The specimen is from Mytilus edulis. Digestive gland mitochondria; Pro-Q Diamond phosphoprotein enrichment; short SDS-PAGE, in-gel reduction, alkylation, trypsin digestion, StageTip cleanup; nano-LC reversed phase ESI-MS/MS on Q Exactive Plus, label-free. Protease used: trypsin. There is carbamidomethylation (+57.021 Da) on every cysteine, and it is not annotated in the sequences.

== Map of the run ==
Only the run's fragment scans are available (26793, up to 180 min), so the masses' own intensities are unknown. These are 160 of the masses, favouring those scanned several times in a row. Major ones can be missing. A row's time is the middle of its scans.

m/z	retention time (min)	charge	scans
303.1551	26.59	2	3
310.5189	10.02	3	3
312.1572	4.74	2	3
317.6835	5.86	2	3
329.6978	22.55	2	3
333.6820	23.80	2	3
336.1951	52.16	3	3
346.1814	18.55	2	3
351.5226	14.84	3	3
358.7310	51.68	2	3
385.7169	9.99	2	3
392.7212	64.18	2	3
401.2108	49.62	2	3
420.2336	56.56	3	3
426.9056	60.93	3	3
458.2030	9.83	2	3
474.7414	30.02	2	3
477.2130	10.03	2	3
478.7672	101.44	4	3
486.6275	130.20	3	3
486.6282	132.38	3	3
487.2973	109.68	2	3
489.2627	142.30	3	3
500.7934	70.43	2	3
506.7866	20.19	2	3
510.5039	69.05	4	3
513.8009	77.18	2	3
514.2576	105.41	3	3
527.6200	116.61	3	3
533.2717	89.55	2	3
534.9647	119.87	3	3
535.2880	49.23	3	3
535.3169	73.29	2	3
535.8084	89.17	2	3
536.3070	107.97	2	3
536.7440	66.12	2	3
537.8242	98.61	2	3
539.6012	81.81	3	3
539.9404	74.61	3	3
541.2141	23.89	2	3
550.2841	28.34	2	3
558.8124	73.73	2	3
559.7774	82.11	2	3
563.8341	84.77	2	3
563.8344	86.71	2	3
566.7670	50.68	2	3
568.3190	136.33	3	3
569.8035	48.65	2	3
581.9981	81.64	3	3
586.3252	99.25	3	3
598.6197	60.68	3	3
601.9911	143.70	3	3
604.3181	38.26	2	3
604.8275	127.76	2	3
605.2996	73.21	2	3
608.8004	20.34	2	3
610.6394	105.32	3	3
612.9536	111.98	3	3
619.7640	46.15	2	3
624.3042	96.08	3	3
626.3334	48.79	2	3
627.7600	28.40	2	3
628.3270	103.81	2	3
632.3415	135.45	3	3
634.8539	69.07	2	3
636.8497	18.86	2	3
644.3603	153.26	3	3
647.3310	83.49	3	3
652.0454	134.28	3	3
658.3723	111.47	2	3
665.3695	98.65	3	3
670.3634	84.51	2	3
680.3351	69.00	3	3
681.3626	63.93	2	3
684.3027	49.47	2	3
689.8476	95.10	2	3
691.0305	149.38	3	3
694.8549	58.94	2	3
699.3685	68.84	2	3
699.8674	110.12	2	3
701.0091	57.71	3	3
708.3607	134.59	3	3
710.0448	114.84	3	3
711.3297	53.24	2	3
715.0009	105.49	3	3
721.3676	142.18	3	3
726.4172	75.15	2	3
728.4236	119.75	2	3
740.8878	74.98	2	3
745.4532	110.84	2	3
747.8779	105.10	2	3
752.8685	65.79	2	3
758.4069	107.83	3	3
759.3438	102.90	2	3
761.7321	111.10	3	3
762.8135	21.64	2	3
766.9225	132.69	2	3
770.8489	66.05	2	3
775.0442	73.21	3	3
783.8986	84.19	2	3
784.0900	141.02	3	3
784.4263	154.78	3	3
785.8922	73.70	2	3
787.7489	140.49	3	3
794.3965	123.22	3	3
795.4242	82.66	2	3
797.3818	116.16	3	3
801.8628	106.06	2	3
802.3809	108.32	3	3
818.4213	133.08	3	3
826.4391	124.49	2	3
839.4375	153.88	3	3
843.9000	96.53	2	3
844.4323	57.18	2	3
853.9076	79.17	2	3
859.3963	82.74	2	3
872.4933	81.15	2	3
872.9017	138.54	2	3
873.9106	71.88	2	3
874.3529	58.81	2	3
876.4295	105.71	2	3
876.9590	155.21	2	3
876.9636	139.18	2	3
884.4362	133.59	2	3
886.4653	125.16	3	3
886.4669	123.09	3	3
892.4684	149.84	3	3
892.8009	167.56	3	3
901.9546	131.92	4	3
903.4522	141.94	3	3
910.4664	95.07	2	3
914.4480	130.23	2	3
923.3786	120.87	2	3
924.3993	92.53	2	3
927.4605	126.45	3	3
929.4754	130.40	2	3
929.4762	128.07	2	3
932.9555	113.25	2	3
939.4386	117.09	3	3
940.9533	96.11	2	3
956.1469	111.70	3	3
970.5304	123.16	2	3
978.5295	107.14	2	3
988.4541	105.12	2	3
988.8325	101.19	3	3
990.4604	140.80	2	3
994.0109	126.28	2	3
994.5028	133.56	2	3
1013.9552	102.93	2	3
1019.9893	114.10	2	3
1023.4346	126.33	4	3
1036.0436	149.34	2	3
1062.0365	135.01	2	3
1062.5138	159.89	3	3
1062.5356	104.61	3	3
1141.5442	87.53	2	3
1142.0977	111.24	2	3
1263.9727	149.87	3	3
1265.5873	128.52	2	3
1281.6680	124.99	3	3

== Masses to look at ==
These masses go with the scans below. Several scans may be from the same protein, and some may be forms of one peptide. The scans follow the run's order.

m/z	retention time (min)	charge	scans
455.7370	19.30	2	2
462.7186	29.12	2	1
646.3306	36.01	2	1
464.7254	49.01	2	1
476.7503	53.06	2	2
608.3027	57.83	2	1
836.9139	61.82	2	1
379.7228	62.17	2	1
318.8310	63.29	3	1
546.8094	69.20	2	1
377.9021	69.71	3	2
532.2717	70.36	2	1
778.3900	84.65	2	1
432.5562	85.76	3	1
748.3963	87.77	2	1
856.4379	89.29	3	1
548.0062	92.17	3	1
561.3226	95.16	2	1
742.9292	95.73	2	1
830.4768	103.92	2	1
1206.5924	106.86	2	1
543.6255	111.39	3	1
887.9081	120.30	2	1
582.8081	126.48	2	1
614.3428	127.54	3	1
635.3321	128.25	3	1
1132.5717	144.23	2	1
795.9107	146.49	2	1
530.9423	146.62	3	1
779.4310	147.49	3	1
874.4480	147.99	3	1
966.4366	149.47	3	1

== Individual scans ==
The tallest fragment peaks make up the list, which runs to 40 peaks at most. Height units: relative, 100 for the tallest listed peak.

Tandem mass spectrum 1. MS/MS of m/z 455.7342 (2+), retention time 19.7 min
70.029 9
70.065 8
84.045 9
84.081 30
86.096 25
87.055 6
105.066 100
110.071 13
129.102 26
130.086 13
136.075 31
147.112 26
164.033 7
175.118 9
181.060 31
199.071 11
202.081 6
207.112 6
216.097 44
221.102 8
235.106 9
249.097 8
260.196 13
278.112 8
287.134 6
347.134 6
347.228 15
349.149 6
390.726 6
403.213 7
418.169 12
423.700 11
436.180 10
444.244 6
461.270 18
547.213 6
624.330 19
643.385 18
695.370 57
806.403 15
Labelled peaks:
  147.112 y1
  260.196 y2
  347.228 y3
  461.270 y4
  624.330 y5
  695.370 y6
  216.097 b2
  287.134 b3
  129.102 y1-H2O
  130.086 y1-NH3
  444.244 y4-NH3
  806.403 y7-NH3
  403.213 y7-H2O^2+
  199.071 b2-NH3
  547.213 b5-NH3
  202.081 int(NS)
  207.112 int(AY-CO)
  235.106 int(AY)
  278.112 int(YN)
  349.149 int(AYN)
  436.180 int(AYNS)
  84.045 imm. Q-NH3
  84.081 imm. K-NH3
  86.096 imm. L/I
  87.055 imm. N
  136.075 imm. Y
Best candidate: SQAYNSLK
Assignment confidence: 0.99
Source protein: V-type proton ATPase subunit C (MEDL_39104, A0A8S3T543)

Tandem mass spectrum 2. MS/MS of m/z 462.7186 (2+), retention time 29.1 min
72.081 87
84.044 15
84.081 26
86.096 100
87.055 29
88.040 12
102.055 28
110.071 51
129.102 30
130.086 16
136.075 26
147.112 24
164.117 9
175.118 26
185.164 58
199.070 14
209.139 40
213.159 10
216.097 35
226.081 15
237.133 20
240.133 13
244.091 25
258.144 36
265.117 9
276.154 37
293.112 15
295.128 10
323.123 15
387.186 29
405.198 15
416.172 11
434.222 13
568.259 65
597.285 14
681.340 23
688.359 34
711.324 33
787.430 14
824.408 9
Labelled peaks:
  147.112 y1
  276.154 y2
  405.198 y3
  568.259 y4
  681.340 y5
  244.091 b2
  129.102 y1-H2O
  130.086 y1-NH3
  258.144 y2-H2O
  387.186 y3-H2O
  226.081 b2-H2O
  87.055 a1
  216.097 a2
  265.117 int(YE-CO)
  293.112 int(YE)
  84.044 imm. E-H2O
  84.081 imm. K-NH3
  86.096 imm. L/I
  102.055 imm. E
  136.075 imm. Y
Best candidate: NEIYEEK
Assignment confidence: 0.99
Source protein: fatty acid amide hydrolase (MEDL_43801, A0A8S3TKX3)
Probable second peptide in the scan: VLNYGTEK (2+), giving b2 213.159, y4 434.222, y5 597.285, y6 711.324, y7 824.408

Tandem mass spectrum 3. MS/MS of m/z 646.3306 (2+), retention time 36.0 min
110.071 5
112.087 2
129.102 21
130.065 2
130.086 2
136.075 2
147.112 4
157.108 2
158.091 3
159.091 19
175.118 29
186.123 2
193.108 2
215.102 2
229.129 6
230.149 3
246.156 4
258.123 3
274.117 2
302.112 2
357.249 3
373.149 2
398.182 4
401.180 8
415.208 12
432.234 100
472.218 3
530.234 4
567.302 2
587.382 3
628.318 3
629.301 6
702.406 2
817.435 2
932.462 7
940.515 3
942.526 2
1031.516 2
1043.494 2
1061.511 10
Labelled peaks:
  175.118 y1
  587.382 y5
  702.406 y6
  817.435 y7
  932.462 y8
  1061.511 y9
  230.149 b2
  157.108 y1-H2O
  158.091 y1-NH3
  1043.494 y9-H2O
  112.087 imm. R-NH3
Best candidate: TKEDDDTLVVR picked at isotope +1
Assignment confidence: 0.99
Source protein: non-specific serine/threonine protein kinase (MEDL_68172, A0A8S3VGS3)

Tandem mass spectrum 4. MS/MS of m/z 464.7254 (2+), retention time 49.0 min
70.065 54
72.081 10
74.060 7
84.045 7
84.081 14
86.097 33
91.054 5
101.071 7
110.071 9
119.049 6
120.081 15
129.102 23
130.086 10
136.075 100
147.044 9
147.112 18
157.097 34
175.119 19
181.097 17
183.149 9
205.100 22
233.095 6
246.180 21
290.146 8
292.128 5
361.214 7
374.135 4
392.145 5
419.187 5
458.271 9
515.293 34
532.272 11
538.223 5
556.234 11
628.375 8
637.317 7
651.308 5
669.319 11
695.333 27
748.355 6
Labelled peaks:
  147.112 y1
  246.180 y2
  637.317 y5
  292.128 b2
  129.102 y1-H2O
  130.086 y1-NH3
  748.355 y6-NH3
  374.135 int(EFD-H2O)
  392.145 int(EFD)
  72.081 imm. V
  84.045 imm. E-H2O
  84.081 imm. K-NH3
  101.071 imm. Q
  120.081 imm. F
  136.075 imm. Y
Best candidate: YQEFDVK
Assignment confidence: 0.98
Source protein: Paraoxonase (MEDL_45552, A0A8S3THD7)

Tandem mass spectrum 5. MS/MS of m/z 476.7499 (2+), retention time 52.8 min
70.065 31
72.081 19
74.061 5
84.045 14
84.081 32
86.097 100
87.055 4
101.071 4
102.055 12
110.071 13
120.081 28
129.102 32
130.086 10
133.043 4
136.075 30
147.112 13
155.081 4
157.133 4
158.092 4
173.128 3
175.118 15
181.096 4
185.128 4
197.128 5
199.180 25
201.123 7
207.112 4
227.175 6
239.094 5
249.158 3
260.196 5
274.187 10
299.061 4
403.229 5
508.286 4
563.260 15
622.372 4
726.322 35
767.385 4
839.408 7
Labelled peaks:
  175.118 y1
  274.187 y2
  403.229 y3
  563.260 y4
  726.322 y5
  839.408 y6
  227.175 b2
  158.092 y1-NH3
  199.180 a2
  72.081 imm. V
  84.045 imm. E-H2O
  86.097 imm. L/I
  102.055 imm. E
  133.043 imm. C(cam)
  136.075 imm. Y
Best candidate: LLYCEVR
Assignment confidence: 0.99
Source protein: Paraoxonase (MEDL_45552, A0A8S3THD7)

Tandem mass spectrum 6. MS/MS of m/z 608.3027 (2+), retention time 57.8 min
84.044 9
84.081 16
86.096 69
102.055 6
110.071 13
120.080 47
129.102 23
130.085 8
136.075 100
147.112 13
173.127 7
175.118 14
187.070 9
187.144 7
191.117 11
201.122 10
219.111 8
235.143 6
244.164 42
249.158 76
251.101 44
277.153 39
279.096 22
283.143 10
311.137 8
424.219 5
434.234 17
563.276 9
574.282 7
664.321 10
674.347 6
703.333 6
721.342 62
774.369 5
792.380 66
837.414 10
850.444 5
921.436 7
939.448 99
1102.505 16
Labelled peaks:
  175.118 y1
  434.234 y4
  563.276 y5
  664.321 y6
  721.342 y7
  792.380 y8
  939.448 y9
  1102.505 y10
  277.153 b2
  424.219 b3
  703.333 y7-H2O
  774.369 y8-H2O
  921.436 y9-H2O
  249.158 a2
  191.117 int(FA-CO)
  219.111 int(FA)
  283.143 int(YF-CO)
  311.137 int(YF)
  84.044 imm. E-H2O
  86.096 imm. L/I
  102.055 imm. E
  120.080 imm. F
  136.075 imm. Y
Best candidate: IYFAGTESATR
Assignment confidence: 0.99
Source protein: Amine oxidase (MEDL_8773, A0A8S3QEP6)

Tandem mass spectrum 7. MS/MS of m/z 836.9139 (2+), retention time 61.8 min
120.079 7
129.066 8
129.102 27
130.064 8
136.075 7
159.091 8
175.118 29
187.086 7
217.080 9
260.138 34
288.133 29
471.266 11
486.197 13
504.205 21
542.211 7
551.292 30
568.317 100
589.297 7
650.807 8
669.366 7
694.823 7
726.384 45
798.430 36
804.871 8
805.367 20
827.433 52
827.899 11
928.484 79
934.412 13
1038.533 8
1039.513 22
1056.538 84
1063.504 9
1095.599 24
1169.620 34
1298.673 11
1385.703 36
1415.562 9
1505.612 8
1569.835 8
Labelled peaks:
  175.118 y1
  471.266 y4
  568.317 y5
  669.366 y6
  726.384 y7
  827.433 y8
  928.484 y9
  1056.538 y10
  1169.620 y11
  1298.673 y12
  1385.703 y13
  288.133 b2
  504.205 b4
  551.292 y5-NH3
  1038.533 y10-H2O
  1039.513 y10-NH3
  486.197 b4-H2O
  260.138 a2
  217.080 int(SE)
  159.091 imm. W
Best candidate: TWSEIQTTGTPPAQR
Assignment confidence: 0.99
Source protein: Uncharacterized protein (MEDL_46531, A0A8S3TYD8)

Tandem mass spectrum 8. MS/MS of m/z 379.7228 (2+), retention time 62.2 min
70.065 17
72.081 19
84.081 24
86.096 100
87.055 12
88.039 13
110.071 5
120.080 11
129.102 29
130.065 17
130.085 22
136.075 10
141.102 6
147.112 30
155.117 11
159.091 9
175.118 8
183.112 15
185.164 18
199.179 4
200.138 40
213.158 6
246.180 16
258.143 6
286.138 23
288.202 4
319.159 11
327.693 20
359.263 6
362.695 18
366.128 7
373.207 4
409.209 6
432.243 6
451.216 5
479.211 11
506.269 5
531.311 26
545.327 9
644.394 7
Labelled peaks:
  147.112 y1
  246.180 y2
  359.263 y3
  531.311 y5
  644.394 y6
  129.102 y1-H2O
  130.085 y1-NH3
  87.055 a1
  200.138 a2
  185.164 int(LV-CO)
  213.158 int(LV)
  286.138 int(LGD)
  72.081 imm. V
  84.081 imm. K-NH3
  86.096 imm. L/I
  88.039 imm. D
Best candidate: NLGDLVK
Assignment confidence: 0.90
Source protein: V-type proton ATPase subunit C (MEDL_39104, A0A8S3T543)

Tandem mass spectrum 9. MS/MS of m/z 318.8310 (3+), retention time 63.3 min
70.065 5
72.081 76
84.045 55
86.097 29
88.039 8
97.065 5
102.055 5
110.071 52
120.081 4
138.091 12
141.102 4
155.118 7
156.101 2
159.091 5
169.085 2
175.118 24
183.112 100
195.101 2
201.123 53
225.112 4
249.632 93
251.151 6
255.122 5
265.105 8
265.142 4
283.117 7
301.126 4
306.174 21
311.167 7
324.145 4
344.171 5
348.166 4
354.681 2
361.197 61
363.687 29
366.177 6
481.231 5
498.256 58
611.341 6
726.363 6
Labelled peaks:
  175.118 y1
  361.197 y2
  498.256 y3
  249.632 y3^2+
  611.341 y4
  306.174 y4^2+
  726.363 y5
  363.687 y5^2+
  344.171 y2-NH3
  481.231 y3-NH3
  354.681 y5-H2O^2+
  102.055 a1
  201.123 a2
  251.151 int(LH)
  324.145 int(HW)
  366.177 int(DLH)
  72.081 imm. V
  84.045 imm. E-H2O
  86.097 imm. L/I
  88.039 imm. D
  110.071 imm. H
  159.091 imm. W
Best candidate: EVDLHWR
Assignment confidence: 0.99
Source protein: non-specific serine/threonine protein kinase (MEDL_32996, A0A8S3SMZ9)

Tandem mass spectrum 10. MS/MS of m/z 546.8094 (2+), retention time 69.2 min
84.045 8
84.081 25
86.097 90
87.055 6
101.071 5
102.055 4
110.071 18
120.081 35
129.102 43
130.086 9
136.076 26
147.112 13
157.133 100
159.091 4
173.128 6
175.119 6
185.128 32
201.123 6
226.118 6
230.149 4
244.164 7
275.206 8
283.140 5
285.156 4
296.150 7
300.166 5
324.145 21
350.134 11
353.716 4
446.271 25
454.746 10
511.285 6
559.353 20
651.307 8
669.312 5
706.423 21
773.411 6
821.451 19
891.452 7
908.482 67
Labelled peaks:
  147.112 y1
  275.206 y2
  446.271 y4
  559.353 y5
  706.423 y6
  353.716 y6^2+
  821.451 y7
  908.482 y8
  454.746 y8^2+
  511.285 y9^2+
  185.128 b2
  129.102 y1-H2O
  130.086 y1-NH3
  891.452 y8-NH3
  157.133 a2
  244.164 a3
  173.128 int(LS-CO)
  201.123 int(LS)
  285.156 int(LGN)
  300.166 int(GNK)
  350.134 int(SDF)
  84.081 imm. K-NH3
  86.097 imm. L/I
  87.055 imm. N
  120.081 imm. F
Best candidate: ALSDFLGNKK
Assignment confidence: 0.60
Not ruled out: ALSDFIGNKK (confidence 0.25)
Mass alone cannot separate the I and L versions.
Source protein: Failed axon connections homolog (MEDL_21447, A0A8S3RQK6)

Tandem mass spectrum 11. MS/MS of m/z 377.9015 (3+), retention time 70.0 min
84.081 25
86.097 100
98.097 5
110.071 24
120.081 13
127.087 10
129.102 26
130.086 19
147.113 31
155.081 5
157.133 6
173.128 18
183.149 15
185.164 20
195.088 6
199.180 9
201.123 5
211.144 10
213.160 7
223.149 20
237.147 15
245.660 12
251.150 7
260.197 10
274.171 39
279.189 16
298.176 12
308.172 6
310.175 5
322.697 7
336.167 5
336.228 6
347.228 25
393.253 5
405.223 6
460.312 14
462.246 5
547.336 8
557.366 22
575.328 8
Labelled peaks:
  147.113 y1
  260.197 y2
  347.228 y3
  460.312 y4
  557.366 y5
  279.189 y5^2+
  155.081 b2
  405.223 b4
  462.246 b5
  575.328 b6
  129.102 y1-H2O
  130.086 y1-NH3
  127.087 a2
  547.336 a6
  173.128 int(IS-CO)
  183.149 int(PL-CO)
  195.088 int(HG)
  201.123 int(IS)
  211.144 int(PL)
  251.150 int(LH)
  298.176 int(PIS)
  308.172 int(LHG)
  84.081 imm. K-NH3
  86.097 imm. L/I
  110.071 imm. H
Best candidate: GPLHGIPISLK
Assignment confidence: 0.99
Source protein: fatty acid amide hydrolase (MEDL_43801, A0A8S3TKX3)

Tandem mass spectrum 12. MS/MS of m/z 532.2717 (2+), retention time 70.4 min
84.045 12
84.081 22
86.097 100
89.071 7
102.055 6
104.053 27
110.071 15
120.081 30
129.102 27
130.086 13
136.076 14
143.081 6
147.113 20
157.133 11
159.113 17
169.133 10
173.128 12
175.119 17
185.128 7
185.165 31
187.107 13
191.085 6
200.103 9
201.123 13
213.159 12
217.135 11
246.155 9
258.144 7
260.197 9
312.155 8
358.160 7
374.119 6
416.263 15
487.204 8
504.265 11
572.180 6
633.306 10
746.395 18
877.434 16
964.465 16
Labelled peaks:
  147.113 y1
  260.197 y2
  504.265 y4
  633.306 y5
  746.395 y6
  877.434 y7
  964.465 y8
  187.107 b2
  129.102 y1-H2O
  130.086 y1-NH3
  159.113 a2
  358.160 int(LED)
  374.119 int(EDE)
  487.204 int(LEDE)
  84.045 imm. E-H2O
  84.081 imm. K-NH3
  86.097 imm. L/I
  102.055 imm. E
  104.053 imm. M
Best candidate: VSMLEDEIK
Assignment confidence: 0.99
Source protein: glutamine--fructose-6-phosphate transaminase (isomerizing) (MEDL_32506, A0A8S3SJS4)

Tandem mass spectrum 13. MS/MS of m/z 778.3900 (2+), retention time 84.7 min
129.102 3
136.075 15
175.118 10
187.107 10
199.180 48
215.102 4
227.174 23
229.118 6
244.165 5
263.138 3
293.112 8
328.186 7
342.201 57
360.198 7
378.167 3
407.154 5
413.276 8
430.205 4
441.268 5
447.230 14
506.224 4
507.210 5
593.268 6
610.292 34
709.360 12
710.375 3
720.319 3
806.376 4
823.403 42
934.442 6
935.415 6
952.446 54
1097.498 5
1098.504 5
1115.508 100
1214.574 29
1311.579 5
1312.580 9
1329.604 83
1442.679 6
Labelled peaks:
  175.118 y1
  360.198 y3
  447.230 y4
  610.292 y5
  709.360 y6
  823.403 y7
  952.446 y8
  1115.508 y9
  1214.574 y10
  1329.604 y11
  1442.679 y12
  227.174 b2
  342.201 b3
  441.268 b4
  430.205 y4-NH3
  593.268 y5-NH3
  806.376 y7-NH3
  934.442 y8-H2O
  935.415 y8-NH3
  1097.498 y9-H2O
  1312.580 y11-NH3
  199.180 a2
  413.276 a4
  187.107 int(DV-CO)
  215.102 int(DV)
  229.118 int(ID)
  263.138 int(VY)
  293.112 int(YE)
  328.186 int(IDV)
  378.167 int(DVY)
  407.154 int(YEN)
  506.224 int(VYEN)
  507.210 int(DVYE)
  136.075 imm. Y
  1098.504 y9-H2O M+1
Best candidate: IIDVYENVYSGQR
Assignment confidence: 0.99
Source protein: non-specific serine/threonine protein kinase (MEDL_32996, A0A8S3SMZ9)

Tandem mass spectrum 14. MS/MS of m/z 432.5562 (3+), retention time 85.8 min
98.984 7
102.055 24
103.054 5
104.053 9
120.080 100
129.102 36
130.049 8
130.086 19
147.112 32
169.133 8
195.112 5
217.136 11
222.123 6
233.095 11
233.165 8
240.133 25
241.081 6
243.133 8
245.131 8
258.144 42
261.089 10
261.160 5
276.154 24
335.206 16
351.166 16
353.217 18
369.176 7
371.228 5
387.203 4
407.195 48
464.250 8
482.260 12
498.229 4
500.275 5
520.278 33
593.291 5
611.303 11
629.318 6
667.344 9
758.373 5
Labelled peaks:
  147.112 y1
  276.154 y2
  407.195 y3
  520.278 y4
  667.344 y5
  258.144 b2
  371.228 b3
  500.275 b4
  629.318 b5
  129.102 y1-H2O
  130.086 y1-NH3
  240.133 b2-H2O
  353.217 b3-H2O
  482.260 b4-H2O
  611.303 b5-H2O
  758.373 b6-H2O
  102.055 a1
  217.136 int(LM-CO)
  233.095 int(ME-CO)
  233.165 int(FL-CO)
  243.133 int(LE)
  245.131 int(LM)
  261.089 int(ME)
  261.160 int(FL)
  104.053 imm. M
  120.080 imm. F
Best candidate: EKLEEFLMEK
Assignment confidence: 0.99
Source protein: fatty acid amide hydrolase (MEDL_43801, A0A8S3TKX3)

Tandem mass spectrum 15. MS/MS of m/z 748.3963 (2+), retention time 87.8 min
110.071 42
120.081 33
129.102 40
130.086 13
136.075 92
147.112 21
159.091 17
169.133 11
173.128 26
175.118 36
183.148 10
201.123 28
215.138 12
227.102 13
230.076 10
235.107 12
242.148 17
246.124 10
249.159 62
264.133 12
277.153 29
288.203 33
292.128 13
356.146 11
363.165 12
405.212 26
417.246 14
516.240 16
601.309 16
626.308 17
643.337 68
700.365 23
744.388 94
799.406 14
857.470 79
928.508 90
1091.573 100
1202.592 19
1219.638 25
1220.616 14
Labelled peaks:
  175.118 y1
  288.203 y2
  417.246 y3
  643.337 y5
  744.388 y6
  857.470 y7
  928.508 y8
  1091.573 y9
  1219.638 y10
  277.153 b2
  405.212 b3
  626.308 y5-NH3
  1202.592 y10-NH3
  601.309 y10-H2O^2+
  249.159 a2
  215.138 int(IT)
  227.102 int(PE)
  235.107 int(YA)
  242.148 int(LQ)
  264.133 int(QY-CO)
  292.128 int(QY)
  356.146 int(PEE)
  363.165 int(QYA)
  136.075 imm. Y
Best candidate: YLQYAITPEEIR
Assignment confidence: 0.99
Source protein: ANPEP (MEDL_620, A0A8S3PQQ9)

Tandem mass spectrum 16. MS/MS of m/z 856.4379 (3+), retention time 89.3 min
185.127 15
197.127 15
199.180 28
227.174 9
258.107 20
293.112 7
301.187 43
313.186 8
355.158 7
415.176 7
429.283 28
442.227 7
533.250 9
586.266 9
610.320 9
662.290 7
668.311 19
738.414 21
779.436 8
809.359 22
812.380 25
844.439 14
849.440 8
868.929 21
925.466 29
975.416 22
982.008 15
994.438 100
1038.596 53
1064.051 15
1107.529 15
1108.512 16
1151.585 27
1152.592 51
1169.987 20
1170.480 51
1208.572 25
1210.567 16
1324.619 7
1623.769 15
Labelled peaks:
  301.187 y3
  429.283 y4
  1038.596 y11
  1623.769 y15
  812.380 y15^2+
  868.929 y16^2+
  925.466 y17^2+
  982.008 y18^2+
  185.127 b2
  313.186 b3
  442.227 b4
Best candidate: ALQEYILICCQHPGGGLIDKPGK
Assignment confidence: 0.90
Source protein: Protein farnesyltransferase subunit beta (MEDL_48015, A0A8S3U3K2)

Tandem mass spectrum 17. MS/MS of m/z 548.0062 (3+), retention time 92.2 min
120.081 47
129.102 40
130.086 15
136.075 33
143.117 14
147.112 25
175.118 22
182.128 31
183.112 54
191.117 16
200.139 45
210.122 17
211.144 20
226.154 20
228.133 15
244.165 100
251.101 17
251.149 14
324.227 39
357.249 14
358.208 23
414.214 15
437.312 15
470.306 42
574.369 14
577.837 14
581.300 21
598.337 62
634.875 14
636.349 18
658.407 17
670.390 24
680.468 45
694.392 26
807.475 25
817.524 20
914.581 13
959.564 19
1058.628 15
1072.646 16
Labelled peaks:
  147.112 y1
  244.165 y2
  357.249 y3
  680.468 y6
  817.524 y7
  658.407 y13^2+
  228.133 b2
  129.102 y1-H2O
  130.086 y1-NH3
  226.154 y2-H2O
  210.122 b2-H2O
  581.300 b7-H2O
  694.392 b8-H2O
  807.475 b9-H2O
  577.837 b12-H2O^2+
  634.875 b13-NH3^2+
  200.139 a2
  324.227 int(PIL)
  437.312 int(PILL)
Best candidate: QVVSAGGLLHPILLPK
Assignment confidence: 0.90
Source protein: ALS2 (MEDL_15628, A0A8S3QYU3)

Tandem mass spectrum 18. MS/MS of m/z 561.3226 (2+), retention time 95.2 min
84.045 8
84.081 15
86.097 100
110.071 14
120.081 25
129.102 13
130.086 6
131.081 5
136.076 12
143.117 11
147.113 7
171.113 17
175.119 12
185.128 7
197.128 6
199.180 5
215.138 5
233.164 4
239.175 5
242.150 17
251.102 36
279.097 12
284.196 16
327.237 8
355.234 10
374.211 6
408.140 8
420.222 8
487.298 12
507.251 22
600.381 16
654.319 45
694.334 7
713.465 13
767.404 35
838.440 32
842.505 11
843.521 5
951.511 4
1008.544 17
Labelled peaks:
  175.119 y1
  420.222 y4
  507.251 y5
  654.319 y6
  767.404 y7
  838.440 y8
  1008.544 y10
  171.113 b2
  284.196 b3
  355.234 b4
  143.117 a2
  327.237 a4
  185.128 int(LA)
  242.150 int(GLA)
  86.097 imm. L/I
  120.081 imm. F
Best candidate: IGLALFSGSTR
Assignment confidence: 0.90
Source protein: Uncharacterized protein (MEDL_52859, A0A8S3UD51)

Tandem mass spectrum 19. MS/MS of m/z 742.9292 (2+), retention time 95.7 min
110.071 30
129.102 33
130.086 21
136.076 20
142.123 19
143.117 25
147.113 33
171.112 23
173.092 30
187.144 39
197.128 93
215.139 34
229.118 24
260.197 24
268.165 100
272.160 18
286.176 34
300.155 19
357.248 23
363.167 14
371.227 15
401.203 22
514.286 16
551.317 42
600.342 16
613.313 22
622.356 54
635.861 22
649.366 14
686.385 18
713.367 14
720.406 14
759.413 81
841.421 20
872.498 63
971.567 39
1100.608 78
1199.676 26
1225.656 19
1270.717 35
Labelled peaks:
  147.113 y1
  260.197 y2
  551.317 y4
  622.356 y5
  759.413 y6
  872.498 y7
  971.567 y8
  1100.608 y9
  1199.676 y10
  600.342 y10^2+
  1270.717 y11
  635.861 y11^2+
  686.385 y12^2+
  215.139 b2
  286.176 b3
  514.286 b5
  1225.656 b11
  129.102 y1-H2O
  130.086 y1-NH3
  371.227 y3-NH3
  197.128 b2-H2O
  268.165 b3-H2O
  187.144 a2
  143.117 int(AV-CO)
  171.112 int(AV)
  173.092 int(TA)
  229.118 int(VE)
  272.160 int(TAV)
  300.155 int(AVE)
  363.167 int(AYQ)
  401.203 int(TAVE)
  110.071 imm. H
  136.076 imm. Y
Best candidate: ITAVEVLHAYQIK
Assignment confidence: 0.99
Source protein: fatty acid amide hydrolase (MEDL_43801, A0A8S3TKX3)

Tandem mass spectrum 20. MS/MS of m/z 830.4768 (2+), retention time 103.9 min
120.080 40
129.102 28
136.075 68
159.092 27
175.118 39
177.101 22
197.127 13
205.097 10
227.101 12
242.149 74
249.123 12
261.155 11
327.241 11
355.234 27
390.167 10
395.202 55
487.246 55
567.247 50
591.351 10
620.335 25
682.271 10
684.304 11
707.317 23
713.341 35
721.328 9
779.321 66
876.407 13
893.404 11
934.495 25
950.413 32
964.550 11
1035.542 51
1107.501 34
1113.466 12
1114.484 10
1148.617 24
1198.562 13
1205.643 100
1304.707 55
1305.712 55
Labelled peaks:
  175.118 y1
  620.335 y6
  934.495 y9
  1035.542 y10
  1148.617 y11
  1205.643 y12
  1304.707 y13
  242.149 b3
  355.234 b4
  327.241 a4
  1305.712 y13 M+1
Best candidate: GALIVGITNTVGSTISR picked at isotope +1
Assignment confidence: 0.99
Source protein: glutamine--fructose-6-phosphate transaminase (isomerizing) (MEDL_32506, A0A8S3SJS4)

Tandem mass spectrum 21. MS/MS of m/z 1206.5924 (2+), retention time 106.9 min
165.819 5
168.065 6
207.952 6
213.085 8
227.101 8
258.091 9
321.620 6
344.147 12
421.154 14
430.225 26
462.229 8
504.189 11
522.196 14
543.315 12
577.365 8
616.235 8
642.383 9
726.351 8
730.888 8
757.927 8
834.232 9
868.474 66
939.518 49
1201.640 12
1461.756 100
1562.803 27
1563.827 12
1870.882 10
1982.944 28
Labelled peaks:
  543.315 y5
  642.383 y6
  868.474 y8
  939.518 y9
  1201.640 y11
  1461.756 y13
  1562.803 y14
  430.225 b4
  1982.944 b17
  227.101 int(PE)
  258.091 int(PC)
  421.154 int(PCY)
  522.196 int(TPCY)
Best candidate: SLQTPCYTPYYVAPEVLGPEK
Assignment confidence: 0.90
Source protein: non-specific serine/threonine protein kinase (MEDL_32996, A0A8S3SMZ9)

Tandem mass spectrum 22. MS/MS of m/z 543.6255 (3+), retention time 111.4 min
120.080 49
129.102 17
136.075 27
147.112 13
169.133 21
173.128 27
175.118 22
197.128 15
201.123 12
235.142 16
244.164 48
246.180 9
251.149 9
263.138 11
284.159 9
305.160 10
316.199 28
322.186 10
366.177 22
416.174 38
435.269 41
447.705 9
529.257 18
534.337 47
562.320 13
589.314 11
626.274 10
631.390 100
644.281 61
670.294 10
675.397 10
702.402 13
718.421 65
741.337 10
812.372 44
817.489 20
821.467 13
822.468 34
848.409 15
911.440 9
Labelled peaks:
  175.118 y1
  322.186 y2
  435.269 y3
  534.337 y4
  631.390 y5
  316.199 y5^2+
  718.421 y6
  817.489 y7
  416.174 b3
  529.257 b4
  644.281 b5
  741.337 b6
  812.372 b7
  911.440 b8
  305.160 y2-NH3
  626.274 b5-H2O
  169.133 int(PV-CO)
  197.128 int(PV)
  251.149 int(HL)
  284.159 int(VSP)
  366.177 int(HLD)
  120.080 imm. F
Best candidate: MFHLDPAVSPVLFR
Assignment confidence: 0.99
Source protein: fatty acid amide hydrolase (MEDL_43801, A0A8S3TKX3)

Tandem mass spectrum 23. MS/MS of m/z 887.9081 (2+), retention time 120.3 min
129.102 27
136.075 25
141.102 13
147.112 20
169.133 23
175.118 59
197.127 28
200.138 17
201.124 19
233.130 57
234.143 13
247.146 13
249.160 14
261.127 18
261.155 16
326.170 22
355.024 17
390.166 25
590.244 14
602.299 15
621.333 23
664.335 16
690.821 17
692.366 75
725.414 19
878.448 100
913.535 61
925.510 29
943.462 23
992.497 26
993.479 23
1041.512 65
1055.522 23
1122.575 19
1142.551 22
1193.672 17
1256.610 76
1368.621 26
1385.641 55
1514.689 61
Labelled peaks:
  175.118 y1
  621.333 y5
  692.366 y6
  878.448 y7
  1041.512 y8
  1142.551 y9
  1256.610 y10
  1385.641 y11
  1514.689 y12
  261.127 b2
  390.166 b3
  1368.621 y11-NH3
  197.127 b2-CH4SO
  326.170 b3-CH4SO
  233.130 a2
  136.075 imm. Y
Best candidate: M(ox)LEENTYWAFALDR
Assignment confidence: 0.99
Source protein: Failed axon connections homolog (MEDL_21447, A0A8S3RQK6)

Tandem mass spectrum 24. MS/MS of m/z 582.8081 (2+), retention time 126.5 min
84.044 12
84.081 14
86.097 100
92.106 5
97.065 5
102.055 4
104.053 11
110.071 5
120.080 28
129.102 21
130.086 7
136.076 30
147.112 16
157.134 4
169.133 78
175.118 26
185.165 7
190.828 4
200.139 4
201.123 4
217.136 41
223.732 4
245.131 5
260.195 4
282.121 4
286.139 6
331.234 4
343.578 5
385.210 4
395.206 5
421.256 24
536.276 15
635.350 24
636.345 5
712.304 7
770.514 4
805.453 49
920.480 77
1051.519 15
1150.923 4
Labelled peaks:
  175.118 y1
  421.256 y3
  536.276 y4
  635.350 y5
  805.453 y7
  920.480 y8
  1051.519 y9
  245.131 b2
  217.136 a2
  286.139 int(DGL)
  86.097 imm. L/I
  104.053 imm. M
  120.080 imm. F
Best candidate: LMDGLVDVFR
Assignment confidence: 0.99
Source protein: ALS2 (MEDL_15628, A0A8S3QYU3)

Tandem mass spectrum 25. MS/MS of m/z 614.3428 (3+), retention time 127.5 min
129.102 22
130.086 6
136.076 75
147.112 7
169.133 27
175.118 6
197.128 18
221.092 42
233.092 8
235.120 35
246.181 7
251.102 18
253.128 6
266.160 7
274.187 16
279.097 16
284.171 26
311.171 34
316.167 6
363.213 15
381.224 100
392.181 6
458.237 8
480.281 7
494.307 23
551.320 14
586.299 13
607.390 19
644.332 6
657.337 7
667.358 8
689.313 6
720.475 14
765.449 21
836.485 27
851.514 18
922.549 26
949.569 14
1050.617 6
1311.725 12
Labelled peaks:
  147.112 y1
  284.171 y2
  381.224 y3
  494.307 y4
  607.390 y5
  720.475 y6
  851.514 y7
  922.549 y8
  1050.617 y9
  1311.725 y11
  221.092 b2
  644.332 b6
  129.102 y1-H2O
  130.086 y1-NH3
  266.160 y2-H2O
  363.213 y3-H2O
  316.167 b3-H2O
  169.133 int(PV-CO)
  197.128 int(PV)
  235.120 int(PH)
  311.171 int(PVN)
  458.237 int(PVNF)
  586.299 int(PVNFQ)
  657.337 int(PVNFQA)
  136.076 imm. Y
Best candidate: YGLPVNFQAMLLLPHK
Assignment confidence: 0.99
Source protein: V-type proton ATPase subunit C (MEDL_39104, A0A8S3T543)

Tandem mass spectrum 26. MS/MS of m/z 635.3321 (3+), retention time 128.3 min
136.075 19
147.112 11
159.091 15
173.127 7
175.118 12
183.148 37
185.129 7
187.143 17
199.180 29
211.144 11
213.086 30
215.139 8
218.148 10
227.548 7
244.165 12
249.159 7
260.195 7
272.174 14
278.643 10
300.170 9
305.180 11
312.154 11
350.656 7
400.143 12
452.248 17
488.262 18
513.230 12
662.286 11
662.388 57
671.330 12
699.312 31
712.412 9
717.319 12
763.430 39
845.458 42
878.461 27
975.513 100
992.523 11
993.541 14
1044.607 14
Labelled peaks:
  147.112 y1
  218.148 y2
  305.180 y3
  452.248 y4
  662.388 y6
  763.430 y7
  878.461 y8
  975.513 y9
  488.262 y9^2+
  300.170 b2
  717.319 b6
  699.312 b6-H2O
  272.174 a2
  183.148 int(PL-CO)
  187.143 int(TI-CO)
  211.144 int(PL)
  213.086 int(PD)
  215.139 int(TI)
  312.154 int(VPD)
  159.091 imm. W
Best candidate: WISDNTIVPDTPLFSAK
Assignment confidence: 0.99
Source protein: non-specific serine/threonine protein kinase (MEDL_32996, A0A8S3SMZ9)

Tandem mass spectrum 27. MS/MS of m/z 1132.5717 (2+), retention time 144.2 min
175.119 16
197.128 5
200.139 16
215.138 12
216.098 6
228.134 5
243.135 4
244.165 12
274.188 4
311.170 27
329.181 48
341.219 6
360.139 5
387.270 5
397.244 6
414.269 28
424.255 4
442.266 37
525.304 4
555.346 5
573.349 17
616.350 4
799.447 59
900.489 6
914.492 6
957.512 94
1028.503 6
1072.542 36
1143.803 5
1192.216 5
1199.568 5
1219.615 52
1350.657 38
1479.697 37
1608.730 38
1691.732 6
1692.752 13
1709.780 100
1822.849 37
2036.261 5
Labelled peaks:
  175.119 y1
  274.188 y2
  387.270 y3
  573.349 y4
  799.447 y6
  900.489 y7
  957.512 y8
  1072.542 y9
  1219.615 y10
  1350.657 y11
  1479.697 y12
  1608.730 y13
  1709.780 y14
  1822.849 y15
  215.138 b2
  329.181 b3
  442.266 b4
  555.346 b5
  914.492 b8
  1692.752 y14-NH3
  197.128 b2-H2O
  311.170 b3-H2O
  424.255 b4-H2O
  1028.503 b9-NH3
  414.269 a4
  200.139 int(NI-CO)
  216.098 int(TN)
  228.134 int(NI)
  341.219 int(NII)
  360.139 int(TEE)
Best candidate: LTNIITEEMFDGTPEWIVR
Assignment confidence: 0.99
Source protein: Protein farnesyltransferase subunit beta (MEDL_48015, A0A8S3U3K2)

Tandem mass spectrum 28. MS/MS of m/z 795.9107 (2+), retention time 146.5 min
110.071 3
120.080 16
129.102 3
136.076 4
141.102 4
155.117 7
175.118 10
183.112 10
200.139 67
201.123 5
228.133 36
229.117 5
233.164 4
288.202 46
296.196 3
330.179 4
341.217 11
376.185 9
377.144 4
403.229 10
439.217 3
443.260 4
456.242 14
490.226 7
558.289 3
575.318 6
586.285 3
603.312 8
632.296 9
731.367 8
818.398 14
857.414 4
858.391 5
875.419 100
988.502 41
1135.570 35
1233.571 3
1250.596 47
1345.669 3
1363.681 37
Labelled peaks:
  175.118 y1
  288.202 y2
  403.229 y3
  632.296 y5
  731.367 y6
  818.398 y7
  875.419 y8
  988.502 y9
  1135.570 y10
  1250.596 y11
  1363.681 y12
  228.133 b2
  341.217 b3
  456.242 b4
  603.312 b5
  857.414 y8-H2O
  858.391 y8-NH3
  1233.571 y11-NH3
  1345.669 y12-H2O
  439.217 b4-NH3
  586.285 b5-NH3
  200.139 a2
  575.318 a5
  201.123 int(LD-CO)
  229.117 int(LD)
  376.185 int(LDF)
  120.080 imm. F
Best candidate: NILDFIGSVNDDIR
Assignment confidence: 0.99
Source protein: Uncharacterized protein (MEDL_52859, A0A8S3UD51)

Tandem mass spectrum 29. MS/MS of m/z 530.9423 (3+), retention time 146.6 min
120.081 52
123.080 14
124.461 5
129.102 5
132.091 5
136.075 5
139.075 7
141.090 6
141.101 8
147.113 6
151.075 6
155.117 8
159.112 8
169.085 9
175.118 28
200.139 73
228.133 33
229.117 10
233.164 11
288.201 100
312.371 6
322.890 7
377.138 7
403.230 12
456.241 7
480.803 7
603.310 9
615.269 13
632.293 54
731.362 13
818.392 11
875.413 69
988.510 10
Same neutral mass as scan 28, in a different charge state and at about the same time. Shared peaks include that scan's y1, y2, y3, y5, y6, y7, y8 and y9.
Labelled peaks:
  175.118 y1
  288.201 y2
  403.230 y3
  632.293 y5
  731.362 y6
  818.392 y7
  875.413 y8
  988.510 y9
  228.133 b2
  456.241 b4
  603.310 b5
  615.269 y5-NH3
  200.139 a2
  229.117 int(LD)
  120.081 imm. F
Best candidate: NILDFIGSVNDDIR
Assignment confidence: 0.99
Source protein: Uncharacterized protein (MEDL_52859, A0A8S3UD51)

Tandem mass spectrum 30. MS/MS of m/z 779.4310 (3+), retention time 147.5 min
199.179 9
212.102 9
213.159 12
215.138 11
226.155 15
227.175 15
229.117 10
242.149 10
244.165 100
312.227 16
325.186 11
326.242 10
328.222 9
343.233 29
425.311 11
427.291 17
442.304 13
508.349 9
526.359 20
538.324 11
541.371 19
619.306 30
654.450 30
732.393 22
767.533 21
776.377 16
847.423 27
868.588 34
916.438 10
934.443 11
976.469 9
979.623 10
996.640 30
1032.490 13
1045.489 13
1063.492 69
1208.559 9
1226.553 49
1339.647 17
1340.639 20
Labelled peaks:
  244.165 y2
  343.233 y3
  442.304 y4
  541.371 y5
  654.450 y6
  767.533 y7
  868.588 y8
  996.640 y9
  619.306 b5
  732.393 b6
  847.423 b7
  934.443 b8
  1063.492 b9
  1226.553 b10
  1339.647 b11
  226.155 y2-H2O
  979.623 y9-NH3
  916.438 b8-H2O
  1045.489 b9-H2O
  1208.559 b10-H2O
  776.377 b13-NH3^2+
  199.179 int(LL-CO)
  213.159 int(VL)
  215.138 int(TL)
  227.175 int(LL)
  229.117 int(LD)
  242.149 int(LQ)
  312.227 int(LVV)
  326.242 int(LLV)
  328.222 int(TLL)
  425.311 int(LLVV)
  427.291 int(TLLV)
  1340.639 b11 M+1
Best candidate: KEDFVLDSEYLQTLLVVVPK picked at isotope +1
Assignment confidence: 0.99
Source protein: V-type proton ATPase subunit C (MEDL_39104, A0A8S3T543)

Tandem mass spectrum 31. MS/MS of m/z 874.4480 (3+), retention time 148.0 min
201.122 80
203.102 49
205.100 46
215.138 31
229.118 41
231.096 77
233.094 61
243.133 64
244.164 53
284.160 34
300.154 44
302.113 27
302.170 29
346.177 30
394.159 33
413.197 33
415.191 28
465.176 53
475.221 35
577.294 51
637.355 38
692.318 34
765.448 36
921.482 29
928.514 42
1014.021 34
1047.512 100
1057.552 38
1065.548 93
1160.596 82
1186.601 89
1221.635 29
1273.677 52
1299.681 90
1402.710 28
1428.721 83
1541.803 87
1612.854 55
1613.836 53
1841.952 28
Labelled peaks:
  637.355 y5
  765.448 y6
  928.514 y7
  1057.552 y8
  1186.601 y9
  1299.681 y10
  1428.721 y11
  1541.803 y12
  1612.854 y13
  1014.021 y16^2+
  201.122 b2
  302.170 b3
  284.160 b3-H2O
  300.154 int(DLA)
  394.159 int(TEY)
  465.176 int(YWD)
Best candidate: SITEYWDLALEIEEYKTEFLK picked at isotope +1
Assignment confidence: 0.90
Source protein: fatty acid amide hydrolase (MEDL_43801, A0A8S3TKX3)

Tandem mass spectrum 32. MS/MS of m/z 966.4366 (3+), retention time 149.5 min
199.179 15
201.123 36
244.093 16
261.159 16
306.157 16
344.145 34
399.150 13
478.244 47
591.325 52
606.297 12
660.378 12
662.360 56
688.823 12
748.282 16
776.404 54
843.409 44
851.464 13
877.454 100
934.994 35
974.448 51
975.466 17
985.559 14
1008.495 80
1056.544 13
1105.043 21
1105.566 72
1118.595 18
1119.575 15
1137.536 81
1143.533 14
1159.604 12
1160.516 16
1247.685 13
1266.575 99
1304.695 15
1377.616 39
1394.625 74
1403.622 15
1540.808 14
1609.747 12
Labelled peaks:
  306.157 y2
  478.244 y4
  591.325 y5
  662.360 y6
  776.404 y7
  877.454 y8
  1008.495 y9
  1137.536 y10
  1266.575 y11
  1394.625 y12
  843.409 b7
  974.448 b8
  1160.516 b9
  1403.622 b11
  1377.616 y12-NH3
  688.823 y12-H2O^2+
  199.179 a2
  244.093 int(QD)
Best candidate: ILKEDEDMWQDVQEEMTNALATMR picked at isotope +1
Assignment confidence: 0.70
Not ruled out: ILKEDEDMWQ(deam)DVQEEMTNALATMR (confidence 0.15); ILKEDEDMWQDVQ(deam)EEMTNALATMR (confidence 0.05)
A deamidated peptide is hard to tell from a heavier isotope of the unmodified one.
Source protein: non-specific serine/threonine protein kinase (MEDL_32996, A0A8S3SMZ9)

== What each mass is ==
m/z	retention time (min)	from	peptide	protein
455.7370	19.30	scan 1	SQAYNSLK	V-type proton ATPase subunit C (A0A8S3T543)
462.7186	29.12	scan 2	NEIYEEK	fatty acid amide hydrolase (A0A8S3TKX3)
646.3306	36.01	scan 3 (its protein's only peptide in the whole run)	TKEDDDTLVVR picked at isotope +1	non-specific serine/threonine protein kinase (A0A8S3VGS3) (rests on one peptide)
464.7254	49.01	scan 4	YQEFDVK	Paraoxonase (A0A8S3THD7)
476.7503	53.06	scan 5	LLYCEVR	Paraoxonase (A0A8S3THD7)
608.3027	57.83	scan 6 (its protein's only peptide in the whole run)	IYFAGTESATR	Amine oxidase (A0A8S3QEP6) (rests on one peptide)
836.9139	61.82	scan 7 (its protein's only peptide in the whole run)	TWSEIQTTGTPPAQR	Uncharacterized protein (A0A8S3TYD8) (rests on one peptide)
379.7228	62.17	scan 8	NLGDLVK	V-type proton ATPase subunit C (A0A8S3T543)
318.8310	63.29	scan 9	EVDLHWR	non-specific serine/threonine protein kinase (A0A8S3SMZ9)
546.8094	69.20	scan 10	ALSDFLGNKK (I or L uncertain)	Failed axon connections homolog (A0A8S3RQK6)
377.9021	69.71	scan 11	GPLHGIPISLK	fatty acid amide hydrolase (A0A8S3TKX3)
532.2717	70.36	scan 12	VSMLEDEIK	glutamine--fructose-6-phosphate transaminase (isomerizing) (A0A8S3SJS4)
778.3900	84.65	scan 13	IIDVYENVYSGQR	non-specific serine/threonine protein kinase (A0A8S3SMZ9)
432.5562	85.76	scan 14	EKLEEFLMEK	fatty acid amide hydrolase (A0A8S3TKX3)
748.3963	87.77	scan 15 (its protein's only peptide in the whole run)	YLQYAITPEEIR	ANPEP (A0A8S3PQQ9) (rests on one peptide)
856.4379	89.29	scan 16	ALQEYILICCQHPGGGLIDKPGK	Protein farnesyltransferase subunit beta (A0A8S3U3K2)
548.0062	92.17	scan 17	QVVSAGGLLHPILLPK	ALS2 (A0A8S3QYU3)
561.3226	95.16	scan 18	IGLALFSGSTR	Uncharacterized protein (A0A8S3UD51)
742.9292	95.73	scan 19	ITAVEVLHAYQIK	fatty acid amide hydrolase (A0A8S3TKX3)
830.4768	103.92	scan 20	GALIVGITNTVGSTISR picked at isotope +1	glutamine--fructose-6-phosphate transaminase (isomerizing) (A0A8S3SJS4)
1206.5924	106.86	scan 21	SLQTPCYTPYYVAPEVLGPEK	non-specific serine/threonine protein kinase (A0A8S3SMZ9)
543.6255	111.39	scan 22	MFHLDPAVSPVLFR	fatty acid amide hydrolase (A0A8S3TKX3)
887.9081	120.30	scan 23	M(ox)LEENTYWAFALDR	Failed axon connections homolog (A0A8S3RQK6)
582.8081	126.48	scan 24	LMDGLVDVFR	ALS2 (A0A8S3QYU3)
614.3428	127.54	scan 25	YGLPVNFQAMLLLPHK	V-type proton ATPase subunit C (A0A8S3T543)
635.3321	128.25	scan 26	WISDNTIVPDTPLFSAK	non-specific serine/threonine protein kinase (A0A8S3SMZ9)
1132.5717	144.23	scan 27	LTNIITEEMFDGTPEWIVR	Protein farnesyltransferase subunit beta (A0A8S3U3K2)
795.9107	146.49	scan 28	NILDFIGSVNDDIR	Uncharacterized protein (A0A8S3UD51)
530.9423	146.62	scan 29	NILDFIGSVNDDIR	Uncharacterized protein (A0A8S3UD51)
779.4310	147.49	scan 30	KEDFVLDSEYLQTLLVVVPK picked at isotope +1	V-type proton ATPase subunit C (A0A8S3T543)
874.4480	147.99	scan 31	SITEYWDLALEIEEYKTEFLK picked at isotope +1	fatty acid amide hydrolase (A0A8S3TKX3)
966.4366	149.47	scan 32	ILKEDEDMWQDVQEEMTNALATMR picked at isotope +1 (uncertain)	non-specific serine/threonine protein kinase (A0A8S3SMZ9)

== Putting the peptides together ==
- Scans 1, 8, 25 and 30: 4 peptides of V-type proton ATPase subunit C (MEDL_39104, A0A8S3T543). These scans cover residues 110-117, 135-161 and 280-295 of its 352 residues.
- Scans 2, 11, 14, 19, 22 and 31: 6 peptides of fatty acid amide hydrolase (MEDL_43801, A0A8S3TKX3). These scans cover residues 65-74, 105-117, 150-160, 320-340 and 460-480 of its 738 residues.
- Scans 4 and 5: 2 peptides of Paraoxonase (MEDL_45552, A0A8S3THD7). These scans cover residues 262-268 and 354-360 of its 363 residues.
- Scans 9, 13, 21, 26 and 32: 5 peptides of non-specific serine/threonine protein kinase (MEDL_32996, A0A8S3SMZ9). These scans cover residues 63-69, 79-91, 178-198 and 283-323 of its 354 residues.
- Scans 10 and 23: 2 peptides of Failed axon connections homolog (MEDL_21447, A0A8S3RQK6). These scans cover residues 136-149 and 202-211 of its 280 residues.
- Scans 12 and 20: 2 peptides of glutamine--fructose-6-phosphate transaminase (isomerizing) (MEDL_32506, A0A8S3SJS4). These scans cover residues 35-43 and 426-442 of its 503 residues.
- Scans 16 and 27: 2 peptides of Protein farnesyltransferase subunit beta (MEDL_48015, A0A8S3U3K2). These scans cover residues 202-220 and 323-345 of its 410 residues.
- Scans 17 and 24: 2 peptides of ALS2 (MEDL_15628, A0A8S3QYU3). These scans cover residues 835-844 and 919-934 of its 1109 residues.
- Scans 18, 28 and 29: 2 peptides of Uncharacterized protein (MEDL_52859, A0A8S3UD51). These scans cover residues 133-143 and 538-551 of its 653 residues.